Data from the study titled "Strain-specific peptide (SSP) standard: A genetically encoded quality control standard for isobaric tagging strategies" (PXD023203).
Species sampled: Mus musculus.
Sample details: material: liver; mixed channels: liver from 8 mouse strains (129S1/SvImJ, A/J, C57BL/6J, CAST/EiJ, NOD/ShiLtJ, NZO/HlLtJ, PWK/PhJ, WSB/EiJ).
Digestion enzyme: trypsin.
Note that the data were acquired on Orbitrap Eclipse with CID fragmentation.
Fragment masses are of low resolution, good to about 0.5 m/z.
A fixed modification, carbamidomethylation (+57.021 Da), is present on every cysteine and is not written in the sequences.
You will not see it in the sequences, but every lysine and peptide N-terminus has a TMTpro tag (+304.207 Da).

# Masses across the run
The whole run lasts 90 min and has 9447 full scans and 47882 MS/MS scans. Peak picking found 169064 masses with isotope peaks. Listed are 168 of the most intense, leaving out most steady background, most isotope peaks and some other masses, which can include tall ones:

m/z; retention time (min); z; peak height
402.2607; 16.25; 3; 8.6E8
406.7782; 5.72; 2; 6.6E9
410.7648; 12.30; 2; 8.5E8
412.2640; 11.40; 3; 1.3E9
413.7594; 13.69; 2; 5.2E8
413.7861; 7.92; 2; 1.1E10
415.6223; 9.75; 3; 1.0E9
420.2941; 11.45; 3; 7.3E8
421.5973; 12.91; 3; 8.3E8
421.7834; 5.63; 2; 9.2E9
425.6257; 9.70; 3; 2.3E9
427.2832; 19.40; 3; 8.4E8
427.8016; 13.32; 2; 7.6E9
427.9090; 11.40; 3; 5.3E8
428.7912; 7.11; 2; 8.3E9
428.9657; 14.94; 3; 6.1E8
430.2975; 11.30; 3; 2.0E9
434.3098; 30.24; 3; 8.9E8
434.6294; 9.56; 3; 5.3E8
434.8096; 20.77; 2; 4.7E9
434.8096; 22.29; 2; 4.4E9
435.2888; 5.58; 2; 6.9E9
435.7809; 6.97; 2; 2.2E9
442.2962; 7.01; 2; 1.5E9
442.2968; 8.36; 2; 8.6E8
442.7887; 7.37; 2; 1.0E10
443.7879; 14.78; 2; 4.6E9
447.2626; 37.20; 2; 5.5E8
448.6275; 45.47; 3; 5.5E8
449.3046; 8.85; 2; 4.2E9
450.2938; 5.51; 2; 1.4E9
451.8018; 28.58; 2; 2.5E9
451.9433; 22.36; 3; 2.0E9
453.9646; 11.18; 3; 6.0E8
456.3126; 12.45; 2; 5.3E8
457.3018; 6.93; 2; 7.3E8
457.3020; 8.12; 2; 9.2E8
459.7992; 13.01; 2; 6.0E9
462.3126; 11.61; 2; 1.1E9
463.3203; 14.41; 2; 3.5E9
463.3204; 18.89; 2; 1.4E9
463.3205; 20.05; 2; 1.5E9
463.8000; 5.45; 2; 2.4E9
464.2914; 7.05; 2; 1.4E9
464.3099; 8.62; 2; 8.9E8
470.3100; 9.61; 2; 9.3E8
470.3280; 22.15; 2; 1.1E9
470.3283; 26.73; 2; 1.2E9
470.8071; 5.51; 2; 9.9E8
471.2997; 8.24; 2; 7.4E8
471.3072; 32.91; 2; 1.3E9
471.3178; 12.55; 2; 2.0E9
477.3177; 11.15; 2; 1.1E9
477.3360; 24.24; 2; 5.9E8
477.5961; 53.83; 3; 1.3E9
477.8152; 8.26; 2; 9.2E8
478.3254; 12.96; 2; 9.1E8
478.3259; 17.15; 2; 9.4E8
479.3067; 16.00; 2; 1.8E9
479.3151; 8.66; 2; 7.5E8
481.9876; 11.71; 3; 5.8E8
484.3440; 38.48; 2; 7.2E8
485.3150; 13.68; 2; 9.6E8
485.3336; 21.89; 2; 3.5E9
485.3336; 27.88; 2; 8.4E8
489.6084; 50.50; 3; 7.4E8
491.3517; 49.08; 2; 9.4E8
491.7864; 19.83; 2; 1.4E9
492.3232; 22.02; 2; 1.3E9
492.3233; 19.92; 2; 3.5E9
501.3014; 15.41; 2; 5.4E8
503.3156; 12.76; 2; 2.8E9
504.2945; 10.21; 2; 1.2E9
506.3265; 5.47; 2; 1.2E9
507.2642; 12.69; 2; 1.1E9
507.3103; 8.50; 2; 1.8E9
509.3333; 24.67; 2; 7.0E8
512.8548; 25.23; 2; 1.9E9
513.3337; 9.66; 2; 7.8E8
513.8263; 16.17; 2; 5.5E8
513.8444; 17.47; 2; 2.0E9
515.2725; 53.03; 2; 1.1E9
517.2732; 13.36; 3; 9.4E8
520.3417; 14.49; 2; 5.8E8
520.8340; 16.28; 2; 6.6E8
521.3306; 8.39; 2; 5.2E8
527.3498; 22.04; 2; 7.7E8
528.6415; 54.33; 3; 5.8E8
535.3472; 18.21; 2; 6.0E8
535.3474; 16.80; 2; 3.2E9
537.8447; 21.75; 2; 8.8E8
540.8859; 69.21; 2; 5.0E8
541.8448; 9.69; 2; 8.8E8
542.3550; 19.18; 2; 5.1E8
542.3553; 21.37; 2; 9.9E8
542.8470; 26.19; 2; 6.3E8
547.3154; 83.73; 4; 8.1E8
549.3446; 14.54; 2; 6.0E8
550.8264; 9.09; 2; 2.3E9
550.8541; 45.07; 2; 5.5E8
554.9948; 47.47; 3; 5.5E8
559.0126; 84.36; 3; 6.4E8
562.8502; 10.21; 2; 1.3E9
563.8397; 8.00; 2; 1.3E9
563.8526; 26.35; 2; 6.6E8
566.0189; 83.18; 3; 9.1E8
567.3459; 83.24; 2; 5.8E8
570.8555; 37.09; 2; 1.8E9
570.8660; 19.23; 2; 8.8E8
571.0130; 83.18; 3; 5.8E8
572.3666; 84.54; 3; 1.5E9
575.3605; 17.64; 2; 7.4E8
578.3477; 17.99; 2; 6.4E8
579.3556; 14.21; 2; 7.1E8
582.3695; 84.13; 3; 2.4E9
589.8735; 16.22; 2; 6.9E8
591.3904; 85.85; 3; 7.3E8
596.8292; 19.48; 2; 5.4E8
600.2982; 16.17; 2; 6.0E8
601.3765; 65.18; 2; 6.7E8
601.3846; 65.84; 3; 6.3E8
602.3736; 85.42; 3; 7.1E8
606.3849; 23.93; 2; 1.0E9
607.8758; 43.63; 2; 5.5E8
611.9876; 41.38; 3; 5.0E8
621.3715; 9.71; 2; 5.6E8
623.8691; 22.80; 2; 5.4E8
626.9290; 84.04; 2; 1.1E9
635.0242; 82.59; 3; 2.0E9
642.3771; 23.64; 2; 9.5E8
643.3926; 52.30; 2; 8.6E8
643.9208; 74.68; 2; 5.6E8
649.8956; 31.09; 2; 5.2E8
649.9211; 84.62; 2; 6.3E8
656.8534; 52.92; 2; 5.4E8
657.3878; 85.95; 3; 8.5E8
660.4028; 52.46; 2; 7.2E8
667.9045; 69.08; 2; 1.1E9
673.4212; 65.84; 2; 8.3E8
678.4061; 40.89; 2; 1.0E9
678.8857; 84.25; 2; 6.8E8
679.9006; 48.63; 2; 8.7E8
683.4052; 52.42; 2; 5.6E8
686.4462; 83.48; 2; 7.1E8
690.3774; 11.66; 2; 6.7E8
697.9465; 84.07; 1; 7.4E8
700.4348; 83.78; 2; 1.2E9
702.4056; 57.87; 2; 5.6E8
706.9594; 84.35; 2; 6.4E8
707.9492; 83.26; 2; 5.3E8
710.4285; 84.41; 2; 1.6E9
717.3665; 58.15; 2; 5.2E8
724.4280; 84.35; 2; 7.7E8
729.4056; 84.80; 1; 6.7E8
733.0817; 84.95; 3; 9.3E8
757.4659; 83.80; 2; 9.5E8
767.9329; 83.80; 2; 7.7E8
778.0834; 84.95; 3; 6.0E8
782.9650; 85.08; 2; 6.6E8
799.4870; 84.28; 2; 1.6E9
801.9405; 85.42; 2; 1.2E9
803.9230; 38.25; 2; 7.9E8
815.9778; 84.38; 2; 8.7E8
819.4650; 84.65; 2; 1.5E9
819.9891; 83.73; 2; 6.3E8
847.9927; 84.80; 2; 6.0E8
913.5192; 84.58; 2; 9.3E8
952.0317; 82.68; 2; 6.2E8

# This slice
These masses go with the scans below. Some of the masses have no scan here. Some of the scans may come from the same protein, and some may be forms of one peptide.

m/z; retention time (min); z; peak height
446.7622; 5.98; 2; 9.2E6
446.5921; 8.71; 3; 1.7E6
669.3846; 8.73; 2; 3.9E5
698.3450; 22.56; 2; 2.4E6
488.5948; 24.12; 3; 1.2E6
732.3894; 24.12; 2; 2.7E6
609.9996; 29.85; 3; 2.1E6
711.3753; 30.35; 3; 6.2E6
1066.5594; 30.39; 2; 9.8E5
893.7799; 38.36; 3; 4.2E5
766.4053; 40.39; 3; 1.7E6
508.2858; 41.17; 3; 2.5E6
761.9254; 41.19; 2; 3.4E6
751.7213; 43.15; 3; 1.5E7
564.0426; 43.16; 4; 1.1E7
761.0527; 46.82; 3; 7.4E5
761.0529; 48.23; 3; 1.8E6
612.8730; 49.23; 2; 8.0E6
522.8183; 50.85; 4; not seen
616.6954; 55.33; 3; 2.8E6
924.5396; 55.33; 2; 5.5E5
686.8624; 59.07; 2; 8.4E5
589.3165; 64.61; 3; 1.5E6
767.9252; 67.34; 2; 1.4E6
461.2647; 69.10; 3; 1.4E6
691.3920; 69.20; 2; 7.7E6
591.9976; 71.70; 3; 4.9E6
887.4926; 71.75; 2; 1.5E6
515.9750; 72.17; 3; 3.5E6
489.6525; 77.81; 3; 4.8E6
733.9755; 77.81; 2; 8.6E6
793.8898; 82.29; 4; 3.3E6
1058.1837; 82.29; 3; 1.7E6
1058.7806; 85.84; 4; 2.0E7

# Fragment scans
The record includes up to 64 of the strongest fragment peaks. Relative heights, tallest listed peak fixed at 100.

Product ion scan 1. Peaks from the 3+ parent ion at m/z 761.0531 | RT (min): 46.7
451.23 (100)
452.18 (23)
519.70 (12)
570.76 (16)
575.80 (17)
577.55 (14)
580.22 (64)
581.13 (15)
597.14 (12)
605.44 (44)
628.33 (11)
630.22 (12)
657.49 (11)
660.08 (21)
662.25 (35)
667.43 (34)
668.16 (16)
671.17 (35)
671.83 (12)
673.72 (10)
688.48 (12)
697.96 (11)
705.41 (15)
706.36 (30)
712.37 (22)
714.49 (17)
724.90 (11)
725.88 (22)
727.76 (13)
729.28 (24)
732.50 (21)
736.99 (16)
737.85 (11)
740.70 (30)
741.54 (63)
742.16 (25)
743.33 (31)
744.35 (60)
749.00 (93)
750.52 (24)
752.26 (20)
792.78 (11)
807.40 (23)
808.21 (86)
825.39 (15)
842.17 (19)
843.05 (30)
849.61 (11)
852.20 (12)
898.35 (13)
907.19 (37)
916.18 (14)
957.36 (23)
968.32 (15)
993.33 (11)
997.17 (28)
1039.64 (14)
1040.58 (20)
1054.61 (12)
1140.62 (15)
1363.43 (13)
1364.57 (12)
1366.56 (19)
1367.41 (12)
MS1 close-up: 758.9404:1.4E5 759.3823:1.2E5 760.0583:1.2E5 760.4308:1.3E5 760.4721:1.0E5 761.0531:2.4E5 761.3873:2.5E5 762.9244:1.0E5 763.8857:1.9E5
What each peak is:
y1: 451.23
y2: 580.22
b10-H2O++: 605.44
b12++: 671.17
b12-H2O++: 662.25
y3: 667.43
y1 iso1: 452.18
y5-H2O: 807.40
b9++: 570.76
y2 iso1: 581.13
b9: 1140.62
y5: 825.39
b7: 968.32
b17++: 916.18
b8: 1039.64
y8: 1054.61
y11++: 657.49
y14++: 792.78
Plausible peptides:
1. GTSFEAAATSGGS(fo)ASSEK (medium)
2. GTSFEAAATSGGSAS(fo)SEK (very low)
3. GTSFEAAATS(fo)GGSASSEK (very low)

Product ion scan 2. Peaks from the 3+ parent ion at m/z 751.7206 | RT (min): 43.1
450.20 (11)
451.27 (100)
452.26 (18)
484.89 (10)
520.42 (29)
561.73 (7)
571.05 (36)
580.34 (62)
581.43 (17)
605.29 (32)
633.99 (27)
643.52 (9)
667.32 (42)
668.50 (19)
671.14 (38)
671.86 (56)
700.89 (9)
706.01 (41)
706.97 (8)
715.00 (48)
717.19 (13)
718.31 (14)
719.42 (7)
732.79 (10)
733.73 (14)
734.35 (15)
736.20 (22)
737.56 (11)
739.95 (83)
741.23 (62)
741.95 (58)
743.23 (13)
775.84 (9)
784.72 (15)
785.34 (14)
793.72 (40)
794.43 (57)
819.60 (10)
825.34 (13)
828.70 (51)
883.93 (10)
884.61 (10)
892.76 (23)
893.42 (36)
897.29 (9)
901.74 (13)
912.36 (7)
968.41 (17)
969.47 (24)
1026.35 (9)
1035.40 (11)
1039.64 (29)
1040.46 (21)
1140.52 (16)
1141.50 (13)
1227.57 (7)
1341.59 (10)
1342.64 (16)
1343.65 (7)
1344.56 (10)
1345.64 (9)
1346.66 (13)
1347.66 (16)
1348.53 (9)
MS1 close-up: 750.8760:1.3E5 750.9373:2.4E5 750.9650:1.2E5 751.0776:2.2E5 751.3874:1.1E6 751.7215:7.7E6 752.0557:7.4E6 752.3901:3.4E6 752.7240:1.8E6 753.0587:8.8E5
What each peak is:
y1: 451.27
y2: 580.34
b14-H2O++: 741.23
b13++: 715.00
y3: 667.32
b15++: 793.72
b12++: 671.14
b9++: 571.05
b10-H2O++: 605.29
b8: 1039.64
y7: 969.47
b8 iso1: 1040.46
y3 iso1: 668.50
y1 iso1: 452.26
b7: 968.41
y2 iso1: 581.43
b9: 1140.52
y5: 825.34
b9 iso1: 1141.50
b12: 1341.59
y11++: 643.52
b6: 897.29
y6: 912.36
b10: 1227.57
b9-H2O++: 561.73
Plausible peptides:
1. GTSFEAAATSGGSASSEK (high)

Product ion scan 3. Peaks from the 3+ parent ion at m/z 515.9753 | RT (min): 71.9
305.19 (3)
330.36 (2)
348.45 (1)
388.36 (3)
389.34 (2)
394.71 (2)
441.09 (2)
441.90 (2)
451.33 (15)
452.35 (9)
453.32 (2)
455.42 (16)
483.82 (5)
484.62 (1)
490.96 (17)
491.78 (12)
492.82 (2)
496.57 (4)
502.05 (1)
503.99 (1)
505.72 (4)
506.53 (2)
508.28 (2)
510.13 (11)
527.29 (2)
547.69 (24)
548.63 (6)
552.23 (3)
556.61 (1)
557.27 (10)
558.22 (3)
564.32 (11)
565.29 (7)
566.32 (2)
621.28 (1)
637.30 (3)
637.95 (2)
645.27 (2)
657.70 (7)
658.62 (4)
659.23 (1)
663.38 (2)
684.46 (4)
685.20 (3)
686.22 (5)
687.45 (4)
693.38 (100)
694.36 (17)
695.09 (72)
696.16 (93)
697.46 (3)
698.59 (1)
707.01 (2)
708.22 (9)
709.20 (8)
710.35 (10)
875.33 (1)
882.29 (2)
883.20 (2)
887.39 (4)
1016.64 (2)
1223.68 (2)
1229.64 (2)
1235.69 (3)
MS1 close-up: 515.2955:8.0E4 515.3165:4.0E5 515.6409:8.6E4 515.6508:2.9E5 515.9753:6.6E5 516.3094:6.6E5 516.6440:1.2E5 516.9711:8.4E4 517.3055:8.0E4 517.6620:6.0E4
What each peak is:
y7++: 547.69
y1: 451.33
y2: 564.32
prec-H2O+++: 510.13
y3: 663.38
Plausible peptides:
1. FDSQTVLK (very low)
2. FNT(fo)TSVIK (very low)
3. FNTTS(fo)VIK (very low)
4. FWVNMIK (very low)

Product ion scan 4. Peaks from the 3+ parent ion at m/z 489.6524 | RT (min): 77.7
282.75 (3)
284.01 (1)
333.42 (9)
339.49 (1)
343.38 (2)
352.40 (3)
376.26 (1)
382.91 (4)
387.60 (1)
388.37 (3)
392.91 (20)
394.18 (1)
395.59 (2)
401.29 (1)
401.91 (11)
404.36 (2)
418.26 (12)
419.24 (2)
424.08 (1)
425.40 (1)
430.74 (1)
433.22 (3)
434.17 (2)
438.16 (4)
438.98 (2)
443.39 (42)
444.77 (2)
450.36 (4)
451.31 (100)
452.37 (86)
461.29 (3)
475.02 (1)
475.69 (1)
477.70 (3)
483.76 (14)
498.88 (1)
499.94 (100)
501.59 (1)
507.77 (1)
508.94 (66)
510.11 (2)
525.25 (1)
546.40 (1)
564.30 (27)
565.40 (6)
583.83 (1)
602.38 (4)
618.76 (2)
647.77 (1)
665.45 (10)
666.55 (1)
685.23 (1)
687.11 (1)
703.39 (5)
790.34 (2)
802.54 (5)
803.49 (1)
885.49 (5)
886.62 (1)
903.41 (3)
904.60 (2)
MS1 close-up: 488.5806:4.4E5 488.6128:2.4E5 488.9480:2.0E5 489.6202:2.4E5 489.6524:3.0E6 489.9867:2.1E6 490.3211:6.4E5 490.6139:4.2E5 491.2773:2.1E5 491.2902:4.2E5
What each peak is:
b7-H2O++: 499.94
y1: 451.31
b7++: 508.94
b6-H2O++: 443.39
y2: 564.30
b5-H2O++: 392.91
prec-H2O+++: 483.76
b5++: 401.91
y3: 665.45
y3++: 333.42
y2 iso1: 565.40
b6-H2O: 885.49
b4: 703.39
b5: 802.54
y4++: 382.91
b3: 602.38
y2++: 282.75
b6: 903.41
b4++: 352.40
b4-H2O++: 343.38
b6 iso1: 904.60
b6-H2O iso1: 886.62
y3 iso1: 666.55
b5 iso1: 803.49
Plausible peptides:
1. TPVTVTLK (high)

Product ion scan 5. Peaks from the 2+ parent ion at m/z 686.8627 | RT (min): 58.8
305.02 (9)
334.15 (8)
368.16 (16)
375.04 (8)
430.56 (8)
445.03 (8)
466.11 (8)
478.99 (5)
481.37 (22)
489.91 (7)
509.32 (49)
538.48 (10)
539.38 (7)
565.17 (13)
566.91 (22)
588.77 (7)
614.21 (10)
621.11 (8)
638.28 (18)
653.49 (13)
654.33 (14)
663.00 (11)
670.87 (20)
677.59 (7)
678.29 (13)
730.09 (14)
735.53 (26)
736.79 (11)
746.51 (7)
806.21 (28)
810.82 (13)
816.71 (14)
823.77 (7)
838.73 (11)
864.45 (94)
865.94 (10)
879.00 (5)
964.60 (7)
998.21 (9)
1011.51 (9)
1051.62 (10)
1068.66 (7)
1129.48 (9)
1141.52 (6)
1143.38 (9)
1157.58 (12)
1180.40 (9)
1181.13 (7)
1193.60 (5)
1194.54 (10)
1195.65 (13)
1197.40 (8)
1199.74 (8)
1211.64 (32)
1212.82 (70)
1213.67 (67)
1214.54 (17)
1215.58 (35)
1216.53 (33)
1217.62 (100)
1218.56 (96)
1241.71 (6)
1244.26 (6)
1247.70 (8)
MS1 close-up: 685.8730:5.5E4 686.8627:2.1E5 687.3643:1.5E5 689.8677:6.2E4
What each peak is:
y8: 864.45
b2: 509.32
b4: 735.53
a2: 481.37
y6: 638.28
b8: 1051.62
y9: 1011.51
a1: 334.15
b7: 964.60
Plausible peptides:
1. GFPEAASSFR (high)

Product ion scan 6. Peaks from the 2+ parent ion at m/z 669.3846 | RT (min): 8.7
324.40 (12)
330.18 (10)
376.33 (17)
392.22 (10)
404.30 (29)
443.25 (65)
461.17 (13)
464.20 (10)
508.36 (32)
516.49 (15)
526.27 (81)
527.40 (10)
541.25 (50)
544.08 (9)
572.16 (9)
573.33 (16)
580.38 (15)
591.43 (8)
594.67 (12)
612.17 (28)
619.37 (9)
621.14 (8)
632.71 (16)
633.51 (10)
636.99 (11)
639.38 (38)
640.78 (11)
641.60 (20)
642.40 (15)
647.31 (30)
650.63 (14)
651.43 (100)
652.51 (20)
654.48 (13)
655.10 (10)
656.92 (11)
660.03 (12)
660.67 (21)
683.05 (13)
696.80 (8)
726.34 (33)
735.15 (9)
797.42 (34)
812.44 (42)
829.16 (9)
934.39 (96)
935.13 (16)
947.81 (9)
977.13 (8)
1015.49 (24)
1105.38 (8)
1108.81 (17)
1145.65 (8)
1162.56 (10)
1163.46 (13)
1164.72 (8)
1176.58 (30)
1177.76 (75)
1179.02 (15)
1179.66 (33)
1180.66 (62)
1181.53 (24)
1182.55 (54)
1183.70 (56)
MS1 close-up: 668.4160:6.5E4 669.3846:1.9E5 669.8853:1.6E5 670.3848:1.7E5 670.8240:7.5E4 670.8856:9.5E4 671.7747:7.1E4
What each peak is:
y8: 934.39
y4: 526.27
b2: 541.25
b5: 812.44
y7: 797.42
y6: 726.34
b1: 404.30
a1: 376.33
b8: 1163.46
y4 iso1: 527.40
b8-H2O: 1145.65
Plausible peptides:
1. VHAAEHTLR (high)

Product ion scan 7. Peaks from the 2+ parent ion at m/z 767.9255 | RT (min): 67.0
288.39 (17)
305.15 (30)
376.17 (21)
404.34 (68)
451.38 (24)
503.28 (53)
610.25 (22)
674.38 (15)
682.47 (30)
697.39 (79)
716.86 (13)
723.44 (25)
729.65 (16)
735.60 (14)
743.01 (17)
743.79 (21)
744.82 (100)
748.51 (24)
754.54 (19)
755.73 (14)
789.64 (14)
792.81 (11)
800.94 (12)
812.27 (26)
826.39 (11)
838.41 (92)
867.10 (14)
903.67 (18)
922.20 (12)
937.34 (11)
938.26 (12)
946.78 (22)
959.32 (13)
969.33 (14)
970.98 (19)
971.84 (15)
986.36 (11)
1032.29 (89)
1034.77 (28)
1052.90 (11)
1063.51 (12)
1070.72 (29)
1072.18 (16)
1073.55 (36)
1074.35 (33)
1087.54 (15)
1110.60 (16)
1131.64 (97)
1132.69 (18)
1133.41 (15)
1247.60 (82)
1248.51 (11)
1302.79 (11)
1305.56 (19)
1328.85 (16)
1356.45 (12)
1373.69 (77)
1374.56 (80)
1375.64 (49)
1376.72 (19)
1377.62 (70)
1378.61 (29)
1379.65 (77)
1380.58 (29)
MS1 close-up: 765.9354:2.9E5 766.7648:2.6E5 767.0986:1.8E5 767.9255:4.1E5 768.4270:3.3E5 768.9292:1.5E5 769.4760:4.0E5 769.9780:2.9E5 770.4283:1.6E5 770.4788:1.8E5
What each peak is:
y7: 1131.64
b5: 838.41
y6: 1032.29
y3: 697.39
b1: 404.34
b2: 503.28
y4: 812.27
b4: 723.44
y1: 451.38
a1: 376.17
y7 iso1: 1132.69
b6: 969.33
Plausible peptides:
1. VVGYDMS(fo)K (fairly high)

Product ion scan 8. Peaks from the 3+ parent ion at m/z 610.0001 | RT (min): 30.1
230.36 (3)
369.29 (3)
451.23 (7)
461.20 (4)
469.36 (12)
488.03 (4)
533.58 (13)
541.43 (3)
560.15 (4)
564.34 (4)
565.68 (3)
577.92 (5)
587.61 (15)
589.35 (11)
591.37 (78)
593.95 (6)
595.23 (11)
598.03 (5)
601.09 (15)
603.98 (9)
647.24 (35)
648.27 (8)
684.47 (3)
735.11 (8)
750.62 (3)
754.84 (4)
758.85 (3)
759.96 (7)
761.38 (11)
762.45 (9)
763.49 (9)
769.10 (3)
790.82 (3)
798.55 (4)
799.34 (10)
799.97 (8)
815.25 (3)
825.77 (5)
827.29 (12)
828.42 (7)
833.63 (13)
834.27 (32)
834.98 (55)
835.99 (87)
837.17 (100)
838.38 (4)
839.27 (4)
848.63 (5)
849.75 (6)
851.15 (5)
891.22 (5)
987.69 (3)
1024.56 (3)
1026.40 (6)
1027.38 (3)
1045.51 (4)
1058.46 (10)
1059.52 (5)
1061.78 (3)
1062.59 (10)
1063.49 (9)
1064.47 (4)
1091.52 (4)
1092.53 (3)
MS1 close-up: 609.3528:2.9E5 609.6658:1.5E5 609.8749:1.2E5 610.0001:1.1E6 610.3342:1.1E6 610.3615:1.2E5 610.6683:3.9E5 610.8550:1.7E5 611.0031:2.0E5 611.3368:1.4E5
What each peak is:
b5++: 591.37
y6: 647.24
b10++: 827.29
b3++: 469.36
b9++: 799.34
b8++: 763.49
prec-H2O+++: 603.98
b7++: 735.11
y6 iso1: 648.27
y10: 1091.52
y5: 461.20
y10 iso1: 1092.53
b6++: 684.47
Plausible peptides:
1. KAEEDWTGAGR (high)

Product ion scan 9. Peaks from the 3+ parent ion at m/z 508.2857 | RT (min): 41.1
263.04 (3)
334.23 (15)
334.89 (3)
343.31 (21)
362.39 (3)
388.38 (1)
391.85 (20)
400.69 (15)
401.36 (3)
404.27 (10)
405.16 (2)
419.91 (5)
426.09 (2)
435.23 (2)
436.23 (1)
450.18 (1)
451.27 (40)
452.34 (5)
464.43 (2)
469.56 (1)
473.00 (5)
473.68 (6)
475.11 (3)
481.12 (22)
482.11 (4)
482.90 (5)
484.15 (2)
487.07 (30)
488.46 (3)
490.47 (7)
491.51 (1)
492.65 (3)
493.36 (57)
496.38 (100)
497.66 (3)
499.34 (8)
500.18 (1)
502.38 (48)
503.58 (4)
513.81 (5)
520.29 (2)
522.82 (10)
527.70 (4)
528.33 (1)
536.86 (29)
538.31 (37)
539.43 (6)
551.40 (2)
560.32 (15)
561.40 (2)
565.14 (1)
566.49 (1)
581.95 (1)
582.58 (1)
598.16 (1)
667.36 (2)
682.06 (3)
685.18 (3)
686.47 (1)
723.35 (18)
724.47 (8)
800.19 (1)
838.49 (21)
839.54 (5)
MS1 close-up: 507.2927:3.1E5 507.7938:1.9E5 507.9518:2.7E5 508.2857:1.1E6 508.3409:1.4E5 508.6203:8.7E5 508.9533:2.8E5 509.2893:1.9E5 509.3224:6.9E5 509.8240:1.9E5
Relative to scan 7, this peptide measures about 12.00 Da lighter. The peaks in common include scan 7's b1, b4, b5 and y1.
What each peak is:
b6++: 493.36
prec-H2O+++: 502.38
y1: 451.27
y2: 538.31
b7++: 536.86
b5: 838.49
y3++: 343.31
y4-H2O++: 391.85
b4: 723.35
b3 or y7++: 560.32
y4++: 400.69
b1: 404.27
b4 iso1: 724.47
y2 iso1: 539.43
y1 iso1: 452.34
b5 iso1: 839.54
b1 iso1: 405.16
Plausible peptides:
1. VVGYDM(ox)SK (high)

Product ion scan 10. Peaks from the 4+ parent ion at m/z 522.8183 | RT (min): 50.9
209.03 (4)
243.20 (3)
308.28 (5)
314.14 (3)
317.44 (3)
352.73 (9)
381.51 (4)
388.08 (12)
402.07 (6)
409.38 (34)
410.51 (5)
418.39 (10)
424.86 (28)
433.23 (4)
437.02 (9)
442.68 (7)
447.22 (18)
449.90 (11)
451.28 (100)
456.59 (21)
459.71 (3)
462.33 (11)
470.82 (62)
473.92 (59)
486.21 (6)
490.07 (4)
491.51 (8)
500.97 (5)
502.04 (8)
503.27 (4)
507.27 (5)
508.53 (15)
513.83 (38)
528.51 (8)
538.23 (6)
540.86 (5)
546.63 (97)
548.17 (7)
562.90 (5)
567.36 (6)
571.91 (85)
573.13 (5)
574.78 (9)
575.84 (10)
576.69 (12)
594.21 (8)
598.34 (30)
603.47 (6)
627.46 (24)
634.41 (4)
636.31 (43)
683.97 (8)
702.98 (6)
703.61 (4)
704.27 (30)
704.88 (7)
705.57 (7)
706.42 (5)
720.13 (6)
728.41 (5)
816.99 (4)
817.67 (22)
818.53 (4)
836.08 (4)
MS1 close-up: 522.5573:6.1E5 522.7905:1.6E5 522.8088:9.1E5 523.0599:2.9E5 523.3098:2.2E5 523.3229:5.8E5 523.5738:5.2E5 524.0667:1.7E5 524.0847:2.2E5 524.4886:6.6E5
What each peak is:
y1: 451.28
y5++: 571.91
y3++: 470.82
b6++: 473.92
y6++: 636.31
b5++: 409.38
b4: 704.27
y6+++: 424.86
y6-H2O++: 627.46
b5: 817.67
b7-H2O++: 508.53
b8++: 574.78
b9-H2O++: 594.21
y4++: 528.51
y8++: 728.41
b5 iso1: 818.53
Plausible peptides:
1. QSLAIESDGKK (high)

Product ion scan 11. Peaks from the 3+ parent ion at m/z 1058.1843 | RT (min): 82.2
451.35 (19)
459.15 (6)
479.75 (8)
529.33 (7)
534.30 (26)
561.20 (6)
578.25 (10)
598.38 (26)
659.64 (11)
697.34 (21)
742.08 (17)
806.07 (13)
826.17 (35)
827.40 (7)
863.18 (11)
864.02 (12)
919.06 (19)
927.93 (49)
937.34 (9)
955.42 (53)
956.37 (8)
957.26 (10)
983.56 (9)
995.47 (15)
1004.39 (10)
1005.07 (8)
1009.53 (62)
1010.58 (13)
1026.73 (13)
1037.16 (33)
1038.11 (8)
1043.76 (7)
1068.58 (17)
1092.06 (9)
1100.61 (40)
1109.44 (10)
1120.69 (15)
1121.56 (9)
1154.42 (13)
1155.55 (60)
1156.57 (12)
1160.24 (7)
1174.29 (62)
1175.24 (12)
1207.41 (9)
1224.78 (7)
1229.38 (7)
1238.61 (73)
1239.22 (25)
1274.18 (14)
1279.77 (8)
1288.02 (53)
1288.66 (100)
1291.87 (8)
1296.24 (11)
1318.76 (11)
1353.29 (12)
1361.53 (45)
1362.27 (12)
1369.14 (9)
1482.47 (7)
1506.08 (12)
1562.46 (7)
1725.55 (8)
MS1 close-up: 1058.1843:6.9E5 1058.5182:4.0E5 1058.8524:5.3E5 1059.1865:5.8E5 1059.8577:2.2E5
What each peak is:
b18++: 1238.61
b17++: 1174.29
b14++: 1009.53
y7: 1155.55
y5: 955.42
b19++: 1288.02
b13++: 927.93
b20++: 1361.53
b16-H2O++: 1100.61
y4: 826.17
y2: 598.38
y3: 697.34
y1: 451.35
b10++: 742.08
y6: 1068.58
b7: 1120.69
b11++: 806.07
y14++: 1026.73
y7 iso1: 1156.57
b12++: 863.18
y8: 1318.76
b16++: 1109.44
b6: 957.26
y7++: 578.25
y13++: 983.56
b7 iso1: 1121.56
y5-H2O: 937.34
y5 iso1: 956.37
y10: 1562.46
b2: 529.33
b18-H2O++: 1229.38
b15-H2O++: 1043.76
b10: 1482.47
b7++: 561.20
Plausible peptides:
1. HSVNNTYSQFQDEYSLEEVM(ox)K (high)

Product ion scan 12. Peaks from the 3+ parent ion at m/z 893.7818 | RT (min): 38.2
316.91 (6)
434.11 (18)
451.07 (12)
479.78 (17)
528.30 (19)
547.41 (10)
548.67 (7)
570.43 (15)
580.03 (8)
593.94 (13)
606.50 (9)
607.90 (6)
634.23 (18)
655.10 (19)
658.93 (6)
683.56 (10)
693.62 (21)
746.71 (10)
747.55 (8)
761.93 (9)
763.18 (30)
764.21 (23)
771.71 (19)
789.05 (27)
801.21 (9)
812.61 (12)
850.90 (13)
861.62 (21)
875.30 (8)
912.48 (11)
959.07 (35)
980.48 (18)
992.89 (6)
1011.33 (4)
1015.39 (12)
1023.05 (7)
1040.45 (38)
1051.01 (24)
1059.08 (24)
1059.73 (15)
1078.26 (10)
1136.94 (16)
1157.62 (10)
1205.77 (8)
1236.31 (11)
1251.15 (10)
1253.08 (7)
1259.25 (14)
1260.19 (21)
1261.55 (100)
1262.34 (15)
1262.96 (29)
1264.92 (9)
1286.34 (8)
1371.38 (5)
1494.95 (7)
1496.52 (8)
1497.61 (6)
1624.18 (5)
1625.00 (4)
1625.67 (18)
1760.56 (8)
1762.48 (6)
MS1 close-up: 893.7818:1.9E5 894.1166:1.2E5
What each peak is:
y15++: 959.07
b4: 763.18
y17++: 1059.08
b9++: 655.10
y7++: 528.30
b3: 634.23
b1: 434.11
y6++: 479.78
b12++: 812.61
y1: 451.07
b8: 1157.62
y11++: 761.93
b11: 1496.52
b16-H2O++: 992.89
b11 iso1: 1497.61
y10: 1371.38
b7-NH3: 1011.33
Plausible peptides:
1. EEAEPPAEETSQPPPSEPK and a sodium ion in place of a proton (+21.982 Da), position not fixed by the fragments (fairly high)

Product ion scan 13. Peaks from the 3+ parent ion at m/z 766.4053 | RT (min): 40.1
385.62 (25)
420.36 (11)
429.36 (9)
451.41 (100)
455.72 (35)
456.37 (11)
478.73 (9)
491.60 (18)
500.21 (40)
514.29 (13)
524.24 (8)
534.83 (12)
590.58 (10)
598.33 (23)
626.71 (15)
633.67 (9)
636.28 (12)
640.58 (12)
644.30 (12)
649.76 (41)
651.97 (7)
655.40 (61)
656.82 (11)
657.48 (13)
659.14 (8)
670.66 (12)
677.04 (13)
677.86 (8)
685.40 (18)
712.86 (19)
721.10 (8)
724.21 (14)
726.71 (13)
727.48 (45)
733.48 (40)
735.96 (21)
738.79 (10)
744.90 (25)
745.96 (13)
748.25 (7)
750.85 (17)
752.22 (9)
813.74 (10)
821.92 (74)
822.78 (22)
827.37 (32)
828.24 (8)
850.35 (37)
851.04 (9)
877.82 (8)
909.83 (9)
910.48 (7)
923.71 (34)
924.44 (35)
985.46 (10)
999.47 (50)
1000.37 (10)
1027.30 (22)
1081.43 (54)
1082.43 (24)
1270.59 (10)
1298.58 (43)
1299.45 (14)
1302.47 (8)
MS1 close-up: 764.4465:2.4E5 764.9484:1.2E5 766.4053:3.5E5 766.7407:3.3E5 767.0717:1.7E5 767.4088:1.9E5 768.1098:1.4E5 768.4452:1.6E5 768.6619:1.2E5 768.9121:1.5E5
What each peak is:
y1: 451.41
b14++: 821.92
y3: 655.40
b7: 999.47
y10: 1298.58
y10++: 649.76
b7++: 500.21
b15++: 850.35
b16++: 924.44
y5: 827.37
b4++ or y4++: 385.62
y2: 598.33
b12++: 735.96
y11++: 685.40
y10 iso1: 1299.45
b10++: 656.82
b7 iso1: 1000.37
y7: 985.46
b5++: 429.36
y12++: 721.10
y15++: 877.82
y5 iso1: 828.24
b6-H2O: 910.48
Plausible peptides:
1. THQVSAAPTS(fo)SAGDGFK (low)
2. THQVSAAPT(fo)SSAGDGFK (very low)

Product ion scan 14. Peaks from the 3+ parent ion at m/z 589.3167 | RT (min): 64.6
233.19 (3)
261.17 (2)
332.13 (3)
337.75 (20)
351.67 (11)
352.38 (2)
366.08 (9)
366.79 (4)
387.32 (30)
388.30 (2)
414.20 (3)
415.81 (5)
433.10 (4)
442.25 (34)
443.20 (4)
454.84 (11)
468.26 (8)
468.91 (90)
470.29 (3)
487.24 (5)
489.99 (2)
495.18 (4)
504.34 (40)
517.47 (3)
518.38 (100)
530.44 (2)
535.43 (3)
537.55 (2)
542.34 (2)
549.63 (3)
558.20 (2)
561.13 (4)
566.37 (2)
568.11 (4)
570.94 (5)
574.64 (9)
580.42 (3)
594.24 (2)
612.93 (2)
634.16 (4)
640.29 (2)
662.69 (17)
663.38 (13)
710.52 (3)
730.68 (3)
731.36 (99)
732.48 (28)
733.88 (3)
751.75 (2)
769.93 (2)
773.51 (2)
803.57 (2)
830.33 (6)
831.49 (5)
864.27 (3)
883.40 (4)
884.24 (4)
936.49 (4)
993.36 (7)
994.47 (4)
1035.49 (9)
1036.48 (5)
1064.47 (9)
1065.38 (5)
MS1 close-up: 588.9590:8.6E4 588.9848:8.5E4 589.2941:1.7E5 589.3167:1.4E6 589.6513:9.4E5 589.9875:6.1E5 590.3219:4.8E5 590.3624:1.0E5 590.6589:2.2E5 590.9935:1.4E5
What each peak is:
b6++: 518.38
y7: 731.36
b5++: 468.91
b1: 442.25
b4++: 387.32
y7 iso1: 732.48
y12++: 662.69
b3++: 351.67
y7++: 366.08
b6: 1035.49
y10: 1064.47
y8: 830.33
y8++: 415.81
b6 iso1: 1036.48
y5: 487.24
y10 iso1: 1065.38
b1 iso1: 443.20
b5: 936.49
a1: 414.20
b4: 773.51
Plausible peptides:
1. HPYAYVPFSAGPR (high)

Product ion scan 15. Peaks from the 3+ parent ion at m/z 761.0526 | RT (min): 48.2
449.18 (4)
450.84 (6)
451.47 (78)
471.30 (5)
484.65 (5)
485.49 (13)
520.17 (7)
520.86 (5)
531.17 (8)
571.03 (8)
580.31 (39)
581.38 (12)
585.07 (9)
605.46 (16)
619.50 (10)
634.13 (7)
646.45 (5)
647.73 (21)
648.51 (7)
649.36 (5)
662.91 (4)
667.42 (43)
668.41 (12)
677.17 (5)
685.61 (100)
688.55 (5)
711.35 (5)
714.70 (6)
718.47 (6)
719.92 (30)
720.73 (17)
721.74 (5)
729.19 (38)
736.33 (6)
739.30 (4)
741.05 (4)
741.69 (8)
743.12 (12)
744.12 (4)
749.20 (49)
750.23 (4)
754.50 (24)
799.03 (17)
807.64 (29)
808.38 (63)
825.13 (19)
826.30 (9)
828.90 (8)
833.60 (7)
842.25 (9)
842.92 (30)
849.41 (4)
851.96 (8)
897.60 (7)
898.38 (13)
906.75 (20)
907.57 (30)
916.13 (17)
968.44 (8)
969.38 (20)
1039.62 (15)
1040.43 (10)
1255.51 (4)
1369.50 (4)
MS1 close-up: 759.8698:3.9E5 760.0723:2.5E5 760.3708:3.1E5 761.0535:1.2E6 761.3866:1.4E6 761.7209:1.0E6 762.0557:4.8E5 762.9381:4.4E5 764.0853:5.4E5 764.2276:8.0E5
What each peak is:
b12++: 685.61
y1: 451.47
y3: 667.42
y2: 580.31
b13++: 729.19
y4: 754.50
y7: 969.38
b15-H2O++: 799.03
b17++: 916.13
b8: 1039.62
y7++: 485.49
y3 iso1: 668.41
y2 iso1: 581.38
b8 iso1: 1040.43
b10-H2O++: 619.50
b7: 968.44
b6: 897.60
b12: 1369.50
b10: 1255.51
Plausible peptides:
1. GTSFEAAATS(fo)GGSASSEK (low)
2. GTSFEAAAT(fo)SGGSASSEK (low)

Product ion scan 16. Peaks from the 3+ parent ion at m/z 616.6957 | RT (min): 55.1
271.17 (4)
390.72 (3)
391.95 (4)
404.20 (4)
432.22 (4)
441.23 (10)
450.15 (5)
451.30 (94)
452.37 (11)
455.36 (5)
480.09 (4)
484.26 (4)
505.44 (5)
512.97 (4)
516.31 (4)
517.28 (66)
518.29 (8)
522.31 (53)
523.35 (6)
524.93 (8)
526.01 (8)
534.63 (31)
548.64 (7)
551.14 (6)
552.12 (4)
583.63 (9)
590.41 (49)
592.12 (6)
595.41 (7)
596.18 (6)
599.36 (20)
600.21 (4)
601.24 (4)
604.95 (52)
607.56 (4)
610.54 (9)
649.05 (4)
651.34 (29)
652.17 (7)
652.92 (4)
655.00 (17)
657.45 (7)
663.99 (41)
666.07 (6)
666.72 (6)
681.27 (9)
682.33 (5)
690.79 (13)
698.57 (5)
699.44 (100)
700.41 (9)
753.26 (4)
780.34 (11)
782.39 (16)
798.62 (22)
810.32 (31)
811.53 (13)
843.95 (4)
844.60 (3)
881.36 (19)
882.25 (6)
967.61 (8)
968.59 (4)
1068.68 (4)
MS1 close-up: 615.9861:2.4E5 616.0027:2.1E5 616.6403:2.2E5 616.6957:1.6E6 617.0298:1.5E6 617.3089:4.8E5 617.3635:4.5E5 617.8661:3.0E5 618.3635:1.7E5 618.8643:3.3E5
What each peak is:
b11++: 699.44
y1: 451.30
b2: 517.28
y2: 522.31
b9-H2O++: 590.41
b10++: 663.99
b8++: 534.63
y3: 651.34
b9++: 599.36
y5: 881.36
b10-H2O++: 655.00
b5: 782.39
b11-H2O++ or b11-NH3++: 690.79
y1 iso1: 452.37
y4: 780.34
y5++: 441.23
prec-H2O+++: 610.54
b7: 967.61
b2 iso1: 518.29
y3 iso1: 652.17
y5 iso1: 882.25
y2 iso1: 523.35
b7++: 484.26
b7 iso1: 968.59
b1: 404.20
b8: 1068.68
Plausible peptides:
1. VIPPAGQTEEAK (high)

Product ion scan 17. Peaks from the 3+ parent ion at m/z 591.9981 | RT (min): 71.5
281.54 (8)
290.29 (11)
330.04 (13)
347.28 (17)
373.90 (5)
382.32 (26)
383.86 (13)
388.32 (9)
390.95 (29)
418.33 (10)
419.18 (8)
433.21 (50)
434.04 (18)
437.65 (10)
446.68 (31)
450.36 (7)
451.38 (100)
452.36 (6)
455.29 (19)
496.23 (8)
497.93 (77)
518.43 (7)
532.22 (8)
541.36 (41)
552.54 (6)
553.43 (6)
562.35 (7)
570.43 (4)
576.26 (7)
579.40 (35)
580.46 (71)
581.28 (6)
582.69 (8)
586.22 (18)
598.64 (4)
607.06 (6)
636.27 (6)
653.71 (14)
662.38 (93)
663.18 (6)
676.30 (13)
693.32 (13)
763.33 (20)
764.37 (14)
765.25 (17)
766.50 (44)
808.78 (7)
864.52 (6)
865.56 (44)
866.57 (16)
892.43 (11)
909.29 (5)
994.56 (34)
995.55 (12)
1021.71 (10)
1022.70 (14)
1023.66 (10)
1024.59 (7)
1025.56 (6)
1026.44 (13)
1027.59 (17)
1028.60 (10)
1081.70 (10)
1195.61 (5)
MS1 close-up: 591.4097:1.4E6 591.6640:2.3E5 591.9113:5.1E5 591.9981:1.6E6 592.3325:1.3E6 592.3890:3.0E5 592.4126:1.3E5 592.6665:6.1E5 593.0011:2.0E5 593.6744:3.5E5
What each peak is:
y1: 451.38
b8++: 662.38
b5++: 497.93
b2: 580.46
b4++ or b1: 433.21
b4: 865.56
b3: 766.50
b6++: 541.36
y2: 579.40
b5: 994.56
y4++: 390.95
y5++: 455.29
prec-H2O+++: 586.22
y3++: 347.28
b4 iso1: 866.57
y3: 693.32
b3++: 383.86
b5 iso1: 995.55
y2++: 290.29
b6: 1081.70
b6-H2O++: 532.22
b2 iso1: 581.28
y1 iso1: 452.36
b7: 1195.61
b7++: 598.64
Plausible peptides:
1. QFWVESNQK (high)

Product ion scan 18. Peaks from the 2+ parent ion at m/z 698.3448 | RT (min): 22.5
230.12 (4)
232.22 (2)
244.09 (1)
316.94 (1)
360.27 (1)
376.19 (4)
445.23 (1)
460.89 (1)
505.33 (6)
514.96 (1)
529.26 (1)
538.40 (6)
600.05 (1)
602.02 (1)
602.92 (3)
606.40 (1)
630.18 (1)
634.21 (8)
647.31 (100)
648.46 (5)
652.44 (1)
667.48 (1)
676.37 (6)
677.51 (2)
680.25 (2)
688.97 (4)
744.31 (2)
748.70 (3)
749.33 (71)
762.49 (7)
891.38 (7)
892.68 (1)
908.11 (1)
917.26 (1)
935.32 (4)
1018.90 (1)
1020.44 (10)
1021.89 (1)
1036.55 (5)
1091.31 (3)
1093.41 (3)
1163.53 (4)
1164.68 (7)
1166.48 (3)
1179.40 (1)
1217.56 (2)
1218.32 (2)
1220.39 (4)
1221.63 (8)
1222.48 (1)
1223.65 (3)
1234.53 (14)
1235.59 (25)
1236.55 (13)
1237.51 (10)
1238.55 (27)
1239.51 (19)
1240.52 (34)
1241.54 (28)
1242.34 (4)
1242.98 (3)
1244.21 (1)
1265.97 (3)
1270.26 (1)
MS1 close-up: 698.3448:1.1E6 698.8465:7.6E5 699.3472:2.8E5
What each peak is:
y6: 647.31
b4: 749.33
y9: 1020.44
b9: 1221.63
b3: 634.21
y8: 891.38
y7: 762.49
b8: 1164.68
b2: 505.33
y6 iso1: 648.46
b6: 1036.55
b1: 376.19
b5: 935.32
b7: 1093.41
y2: 232.22
b9 iso1: 1222.48
Plausible peptides:
1. AEEDWTGAGR (high)

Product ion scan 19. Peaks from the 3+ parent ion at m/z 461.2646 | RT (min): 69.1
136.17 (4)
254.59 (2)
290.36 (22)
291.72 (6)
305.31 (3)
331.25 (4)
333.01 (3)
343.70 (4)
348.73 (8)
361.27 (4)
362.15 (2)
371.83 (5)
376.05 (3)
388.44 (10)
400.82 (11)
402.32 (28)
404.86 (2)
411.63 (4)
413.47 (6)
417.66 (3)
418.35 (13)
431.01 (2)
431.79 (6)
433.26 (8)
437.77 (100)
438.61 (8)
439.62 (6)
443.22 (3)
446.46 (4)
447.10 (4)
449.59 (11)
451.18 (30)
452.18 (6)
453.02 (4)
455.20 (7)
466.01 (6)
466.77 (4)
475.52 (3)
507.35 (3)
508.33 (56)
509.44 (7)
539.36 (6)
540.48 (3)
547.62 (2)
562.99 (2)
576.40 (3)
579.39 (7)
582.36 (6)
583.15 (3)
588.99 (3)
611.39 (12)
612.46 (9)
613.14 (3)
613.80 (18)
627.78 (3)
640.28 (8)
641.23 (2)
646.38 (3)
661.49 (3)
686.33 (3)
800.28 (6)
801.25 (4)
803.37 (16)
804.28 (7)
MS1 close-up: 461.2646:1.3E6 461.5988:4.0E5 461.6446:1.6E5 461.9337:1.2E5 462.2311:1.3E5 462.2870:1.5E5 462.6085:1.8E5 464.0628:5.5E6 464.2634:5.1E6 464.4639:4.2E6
What each peak is:
b5++: 437.77
y2: 508.33
y1: 451.18
b4++: 402.32
y3++: 290.36
b4: 803.37
y1-H2O: 433.26
b3: 640.28
y2 iso1: 509.44
y3: 579.39
b4 iso1: 804.28
y1 iso1: 452.18
y4++: 371.83
b3 iso1: 641.23
Plausible peptides:
1. MFGYAGK (fairly high)

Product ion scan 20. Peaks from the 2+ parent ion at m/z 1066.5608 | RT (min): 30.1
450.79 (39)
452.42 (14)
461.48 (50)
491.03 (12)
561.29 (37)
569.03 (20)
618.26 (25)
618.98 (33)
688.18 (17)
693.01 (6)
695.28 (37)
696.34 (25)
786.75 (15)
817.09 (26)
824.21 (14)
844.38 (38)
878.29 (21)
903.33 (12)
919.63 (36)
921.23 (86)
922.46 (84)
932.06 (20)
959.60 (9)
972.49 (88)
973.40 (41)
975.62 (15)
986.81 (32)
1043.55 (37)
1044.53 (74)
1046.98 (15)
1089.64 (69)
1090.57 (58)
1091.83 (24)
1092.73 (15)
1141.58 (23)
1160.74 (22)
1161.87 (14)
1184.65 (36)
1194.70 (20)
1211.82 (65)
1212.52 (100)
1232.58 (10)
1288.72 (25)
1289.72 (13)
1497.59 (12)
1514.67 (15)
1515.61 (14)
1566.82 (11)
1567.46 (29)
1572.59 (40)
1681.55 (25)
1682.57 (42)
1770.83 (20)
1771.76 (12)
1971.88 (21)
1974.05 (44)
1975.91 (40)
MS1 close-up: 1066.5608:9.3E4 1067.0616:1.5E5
What each peak is:
b8: 972.49
y5: 921.23
y7: 1089.64
b11: 1211.82
y7 iso1: 1090.57
b8 iso1: 973.40
b6: 844.38
b9: 1043.55
y3: 695.28
b3: 561.29
b15: 1681.55
b4: 618.26
y10: 1288.72
y8: 1160.74
y15: 1770.83
b11-NH3: 1194.70
y13++: 786.75
y12: 1514.67
y12 iso1: 1515.61
y8 iso1: 1161.87
y4: 824.21
y10 iso1: 1289.72
y12-NH3: 1497.59
y15 iso1: 1771.76
y5-H2O: 903.33
b14: 1566.82
Plausible peptides:
1. GQAGPEGAAPAPEEDK (high)

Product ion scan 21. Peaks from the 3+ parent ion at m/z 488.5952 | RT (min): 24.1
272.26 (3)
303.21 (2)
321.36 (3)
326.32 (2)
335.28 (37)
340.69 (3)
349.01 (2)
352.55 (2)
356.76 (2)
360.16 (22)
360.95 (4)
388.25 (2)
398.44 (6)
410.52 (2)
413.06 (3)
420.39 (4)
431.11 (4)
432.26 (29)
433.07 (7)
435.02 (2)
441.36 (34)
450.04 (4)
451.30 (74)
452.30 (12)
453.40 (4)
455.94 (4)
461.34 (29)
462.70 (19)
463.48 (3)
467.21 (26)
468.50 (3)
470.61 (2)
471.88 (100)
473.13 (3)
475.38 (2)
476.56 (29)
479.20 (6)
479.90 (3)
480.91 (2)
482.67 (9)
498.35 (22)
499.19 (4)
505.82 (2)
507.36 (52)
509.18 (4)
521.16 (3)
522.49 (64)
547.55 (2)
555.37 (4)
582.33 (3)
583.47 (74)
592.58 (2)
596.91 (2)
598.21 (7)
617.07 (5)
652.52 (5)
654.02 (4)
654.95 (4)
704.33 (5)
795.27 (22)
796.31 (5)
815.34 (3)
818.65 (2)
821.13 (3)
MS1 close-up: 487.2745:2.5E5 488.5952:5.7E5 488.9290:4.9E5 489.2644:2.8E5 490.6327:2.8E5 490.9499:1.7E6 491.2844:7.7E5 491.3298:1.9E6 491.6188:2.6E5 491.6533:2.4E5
What each peak is:
b5++: 471.88
b2: 583.47
y1: 451.30
y2: 522.49
b6++: 507.36
y3++: 335.28
y5++: 441.36
y5-H2O++: 432.26
b4: 795.27
b6-H2O++: 498.35
b5-H2O++: 462.70
y1 iso1: 452.30
prec-H2O+++: 482.67
b4 iso1: 796.31
b1: 420.39
a2: 555.37
Plausible peptides:
1. DYPDM(ox)AK (high)

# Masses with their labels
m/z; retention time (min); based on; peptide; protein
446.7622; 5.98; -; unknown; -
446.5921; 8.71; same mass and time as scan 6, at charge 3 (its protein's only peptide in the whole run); VHAAEHTLR; Uba5 (rests on one peptide)
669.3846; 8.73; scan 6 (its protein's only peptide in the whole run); VHAAEHTLR; Uba5 (rests on one peptide)
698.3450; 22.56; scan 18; AEEDWTGAGR; Cyp4v2
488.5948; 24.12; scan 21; DYPDM(ox)AK; Scp2
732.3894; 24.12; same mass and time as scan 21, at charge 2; DYPDM(ox)AK; Scp2
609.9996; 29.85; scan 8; KAEEDWTGAGR; Cyp4v2
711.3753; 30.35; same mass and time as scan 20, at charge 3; GQAGPEGAAPAPEEDK; Hyou1
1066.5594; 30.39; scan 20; GQAGPEGAAPAPEEDK; Hyou1
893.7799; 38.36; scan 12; EEAEPPAEETSQPPPSEPK, carrying a sodium ion in place of a proton (+21.982 Da) at an undetermined site; Hyou1
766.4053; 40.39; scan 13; THQVSAAPTS(fo)SAGDGFK (site uncertain); Scp2
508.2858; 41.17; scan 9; VVGYDM(ox)SK; Scp2
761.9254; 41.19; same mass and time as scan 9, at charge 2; VVGYDM(ox)SK; Scp2
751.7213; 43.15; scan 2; GTSFEAAATSGGSASSEK; Etfa
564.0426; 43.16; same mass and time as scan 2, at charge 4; GTSFEAAATSGGSASSEK; Etfa
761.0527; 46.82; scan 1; GTSFEAAATSGGS(fo)ASSEK (site uncertain); Etfa
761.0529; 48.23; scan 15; GTSFEAAATS(fo)GGSASSEK (site uncertain); Etfa
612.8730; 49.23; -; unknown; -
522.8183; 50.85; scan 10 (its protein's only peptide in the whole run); QSLAIESDGKK; Pctp (rests on one peptide)
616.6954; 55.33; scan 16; VIPPAGQTEEAK; Hyou1
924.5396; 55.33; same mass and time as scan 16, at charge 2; VIPPAGQTEEAK; Hyou1
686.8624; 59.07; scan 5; GFPEAASSFR; Scp2
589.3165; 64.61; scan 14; HPYAYVPFSAGPR; Cyp4v2
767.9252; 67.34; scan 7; VVGYDMS(fo)K; Scp2
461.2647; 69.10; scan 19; MFGYAGK; Scp2
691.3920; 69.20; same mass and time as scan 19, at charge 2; MFGYAGK; Scp2
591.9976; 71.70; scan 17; QFWVESNQK; Cyp4v2
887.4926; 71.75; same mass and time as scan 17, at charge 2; QFWVESNQK; Cyp4v2
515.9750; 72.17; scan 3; FDSQTVLK (only a guess); -
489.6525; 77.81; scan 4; TPVTVTLK; Hyou1
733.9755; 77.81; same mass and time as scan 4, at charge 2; TPVTVTLK; Hyou1
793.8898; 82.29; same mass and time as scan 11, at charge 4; HSVNNTYSQFQDEYSLEEVM(ox)K; Scp2
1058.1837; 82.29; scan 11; HSVNNTYSQFQDEYSLEEVM(ox)K; Scp2
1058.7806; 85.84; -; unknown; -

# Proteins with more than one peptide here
- Scans 4, 12, 16 and 20: 4 peptides of Hypoxia up-regulated protein 1 (Hyou1, Q9JKR6). These scans cover residues 68-75, 624-642, 670-685 and 941-952 of its 999 residues.
- Scans 5, 7, 9, 11, 13, 19 and 21: 6 peptides of Sterol carrier protein 2 (Scp2, P32020). These scans cover residues 34-40, 162-168, 191-211, 275-282 and 406-432 of its 547 residues.
- Scans 8, 14, 17 and 18: 4 peptides of Cytochrome P450 4V2 (Cyp4v2, Q9DBW0). These scans cover residues 277-287, 453-465 and 487-495 of its 525 residues.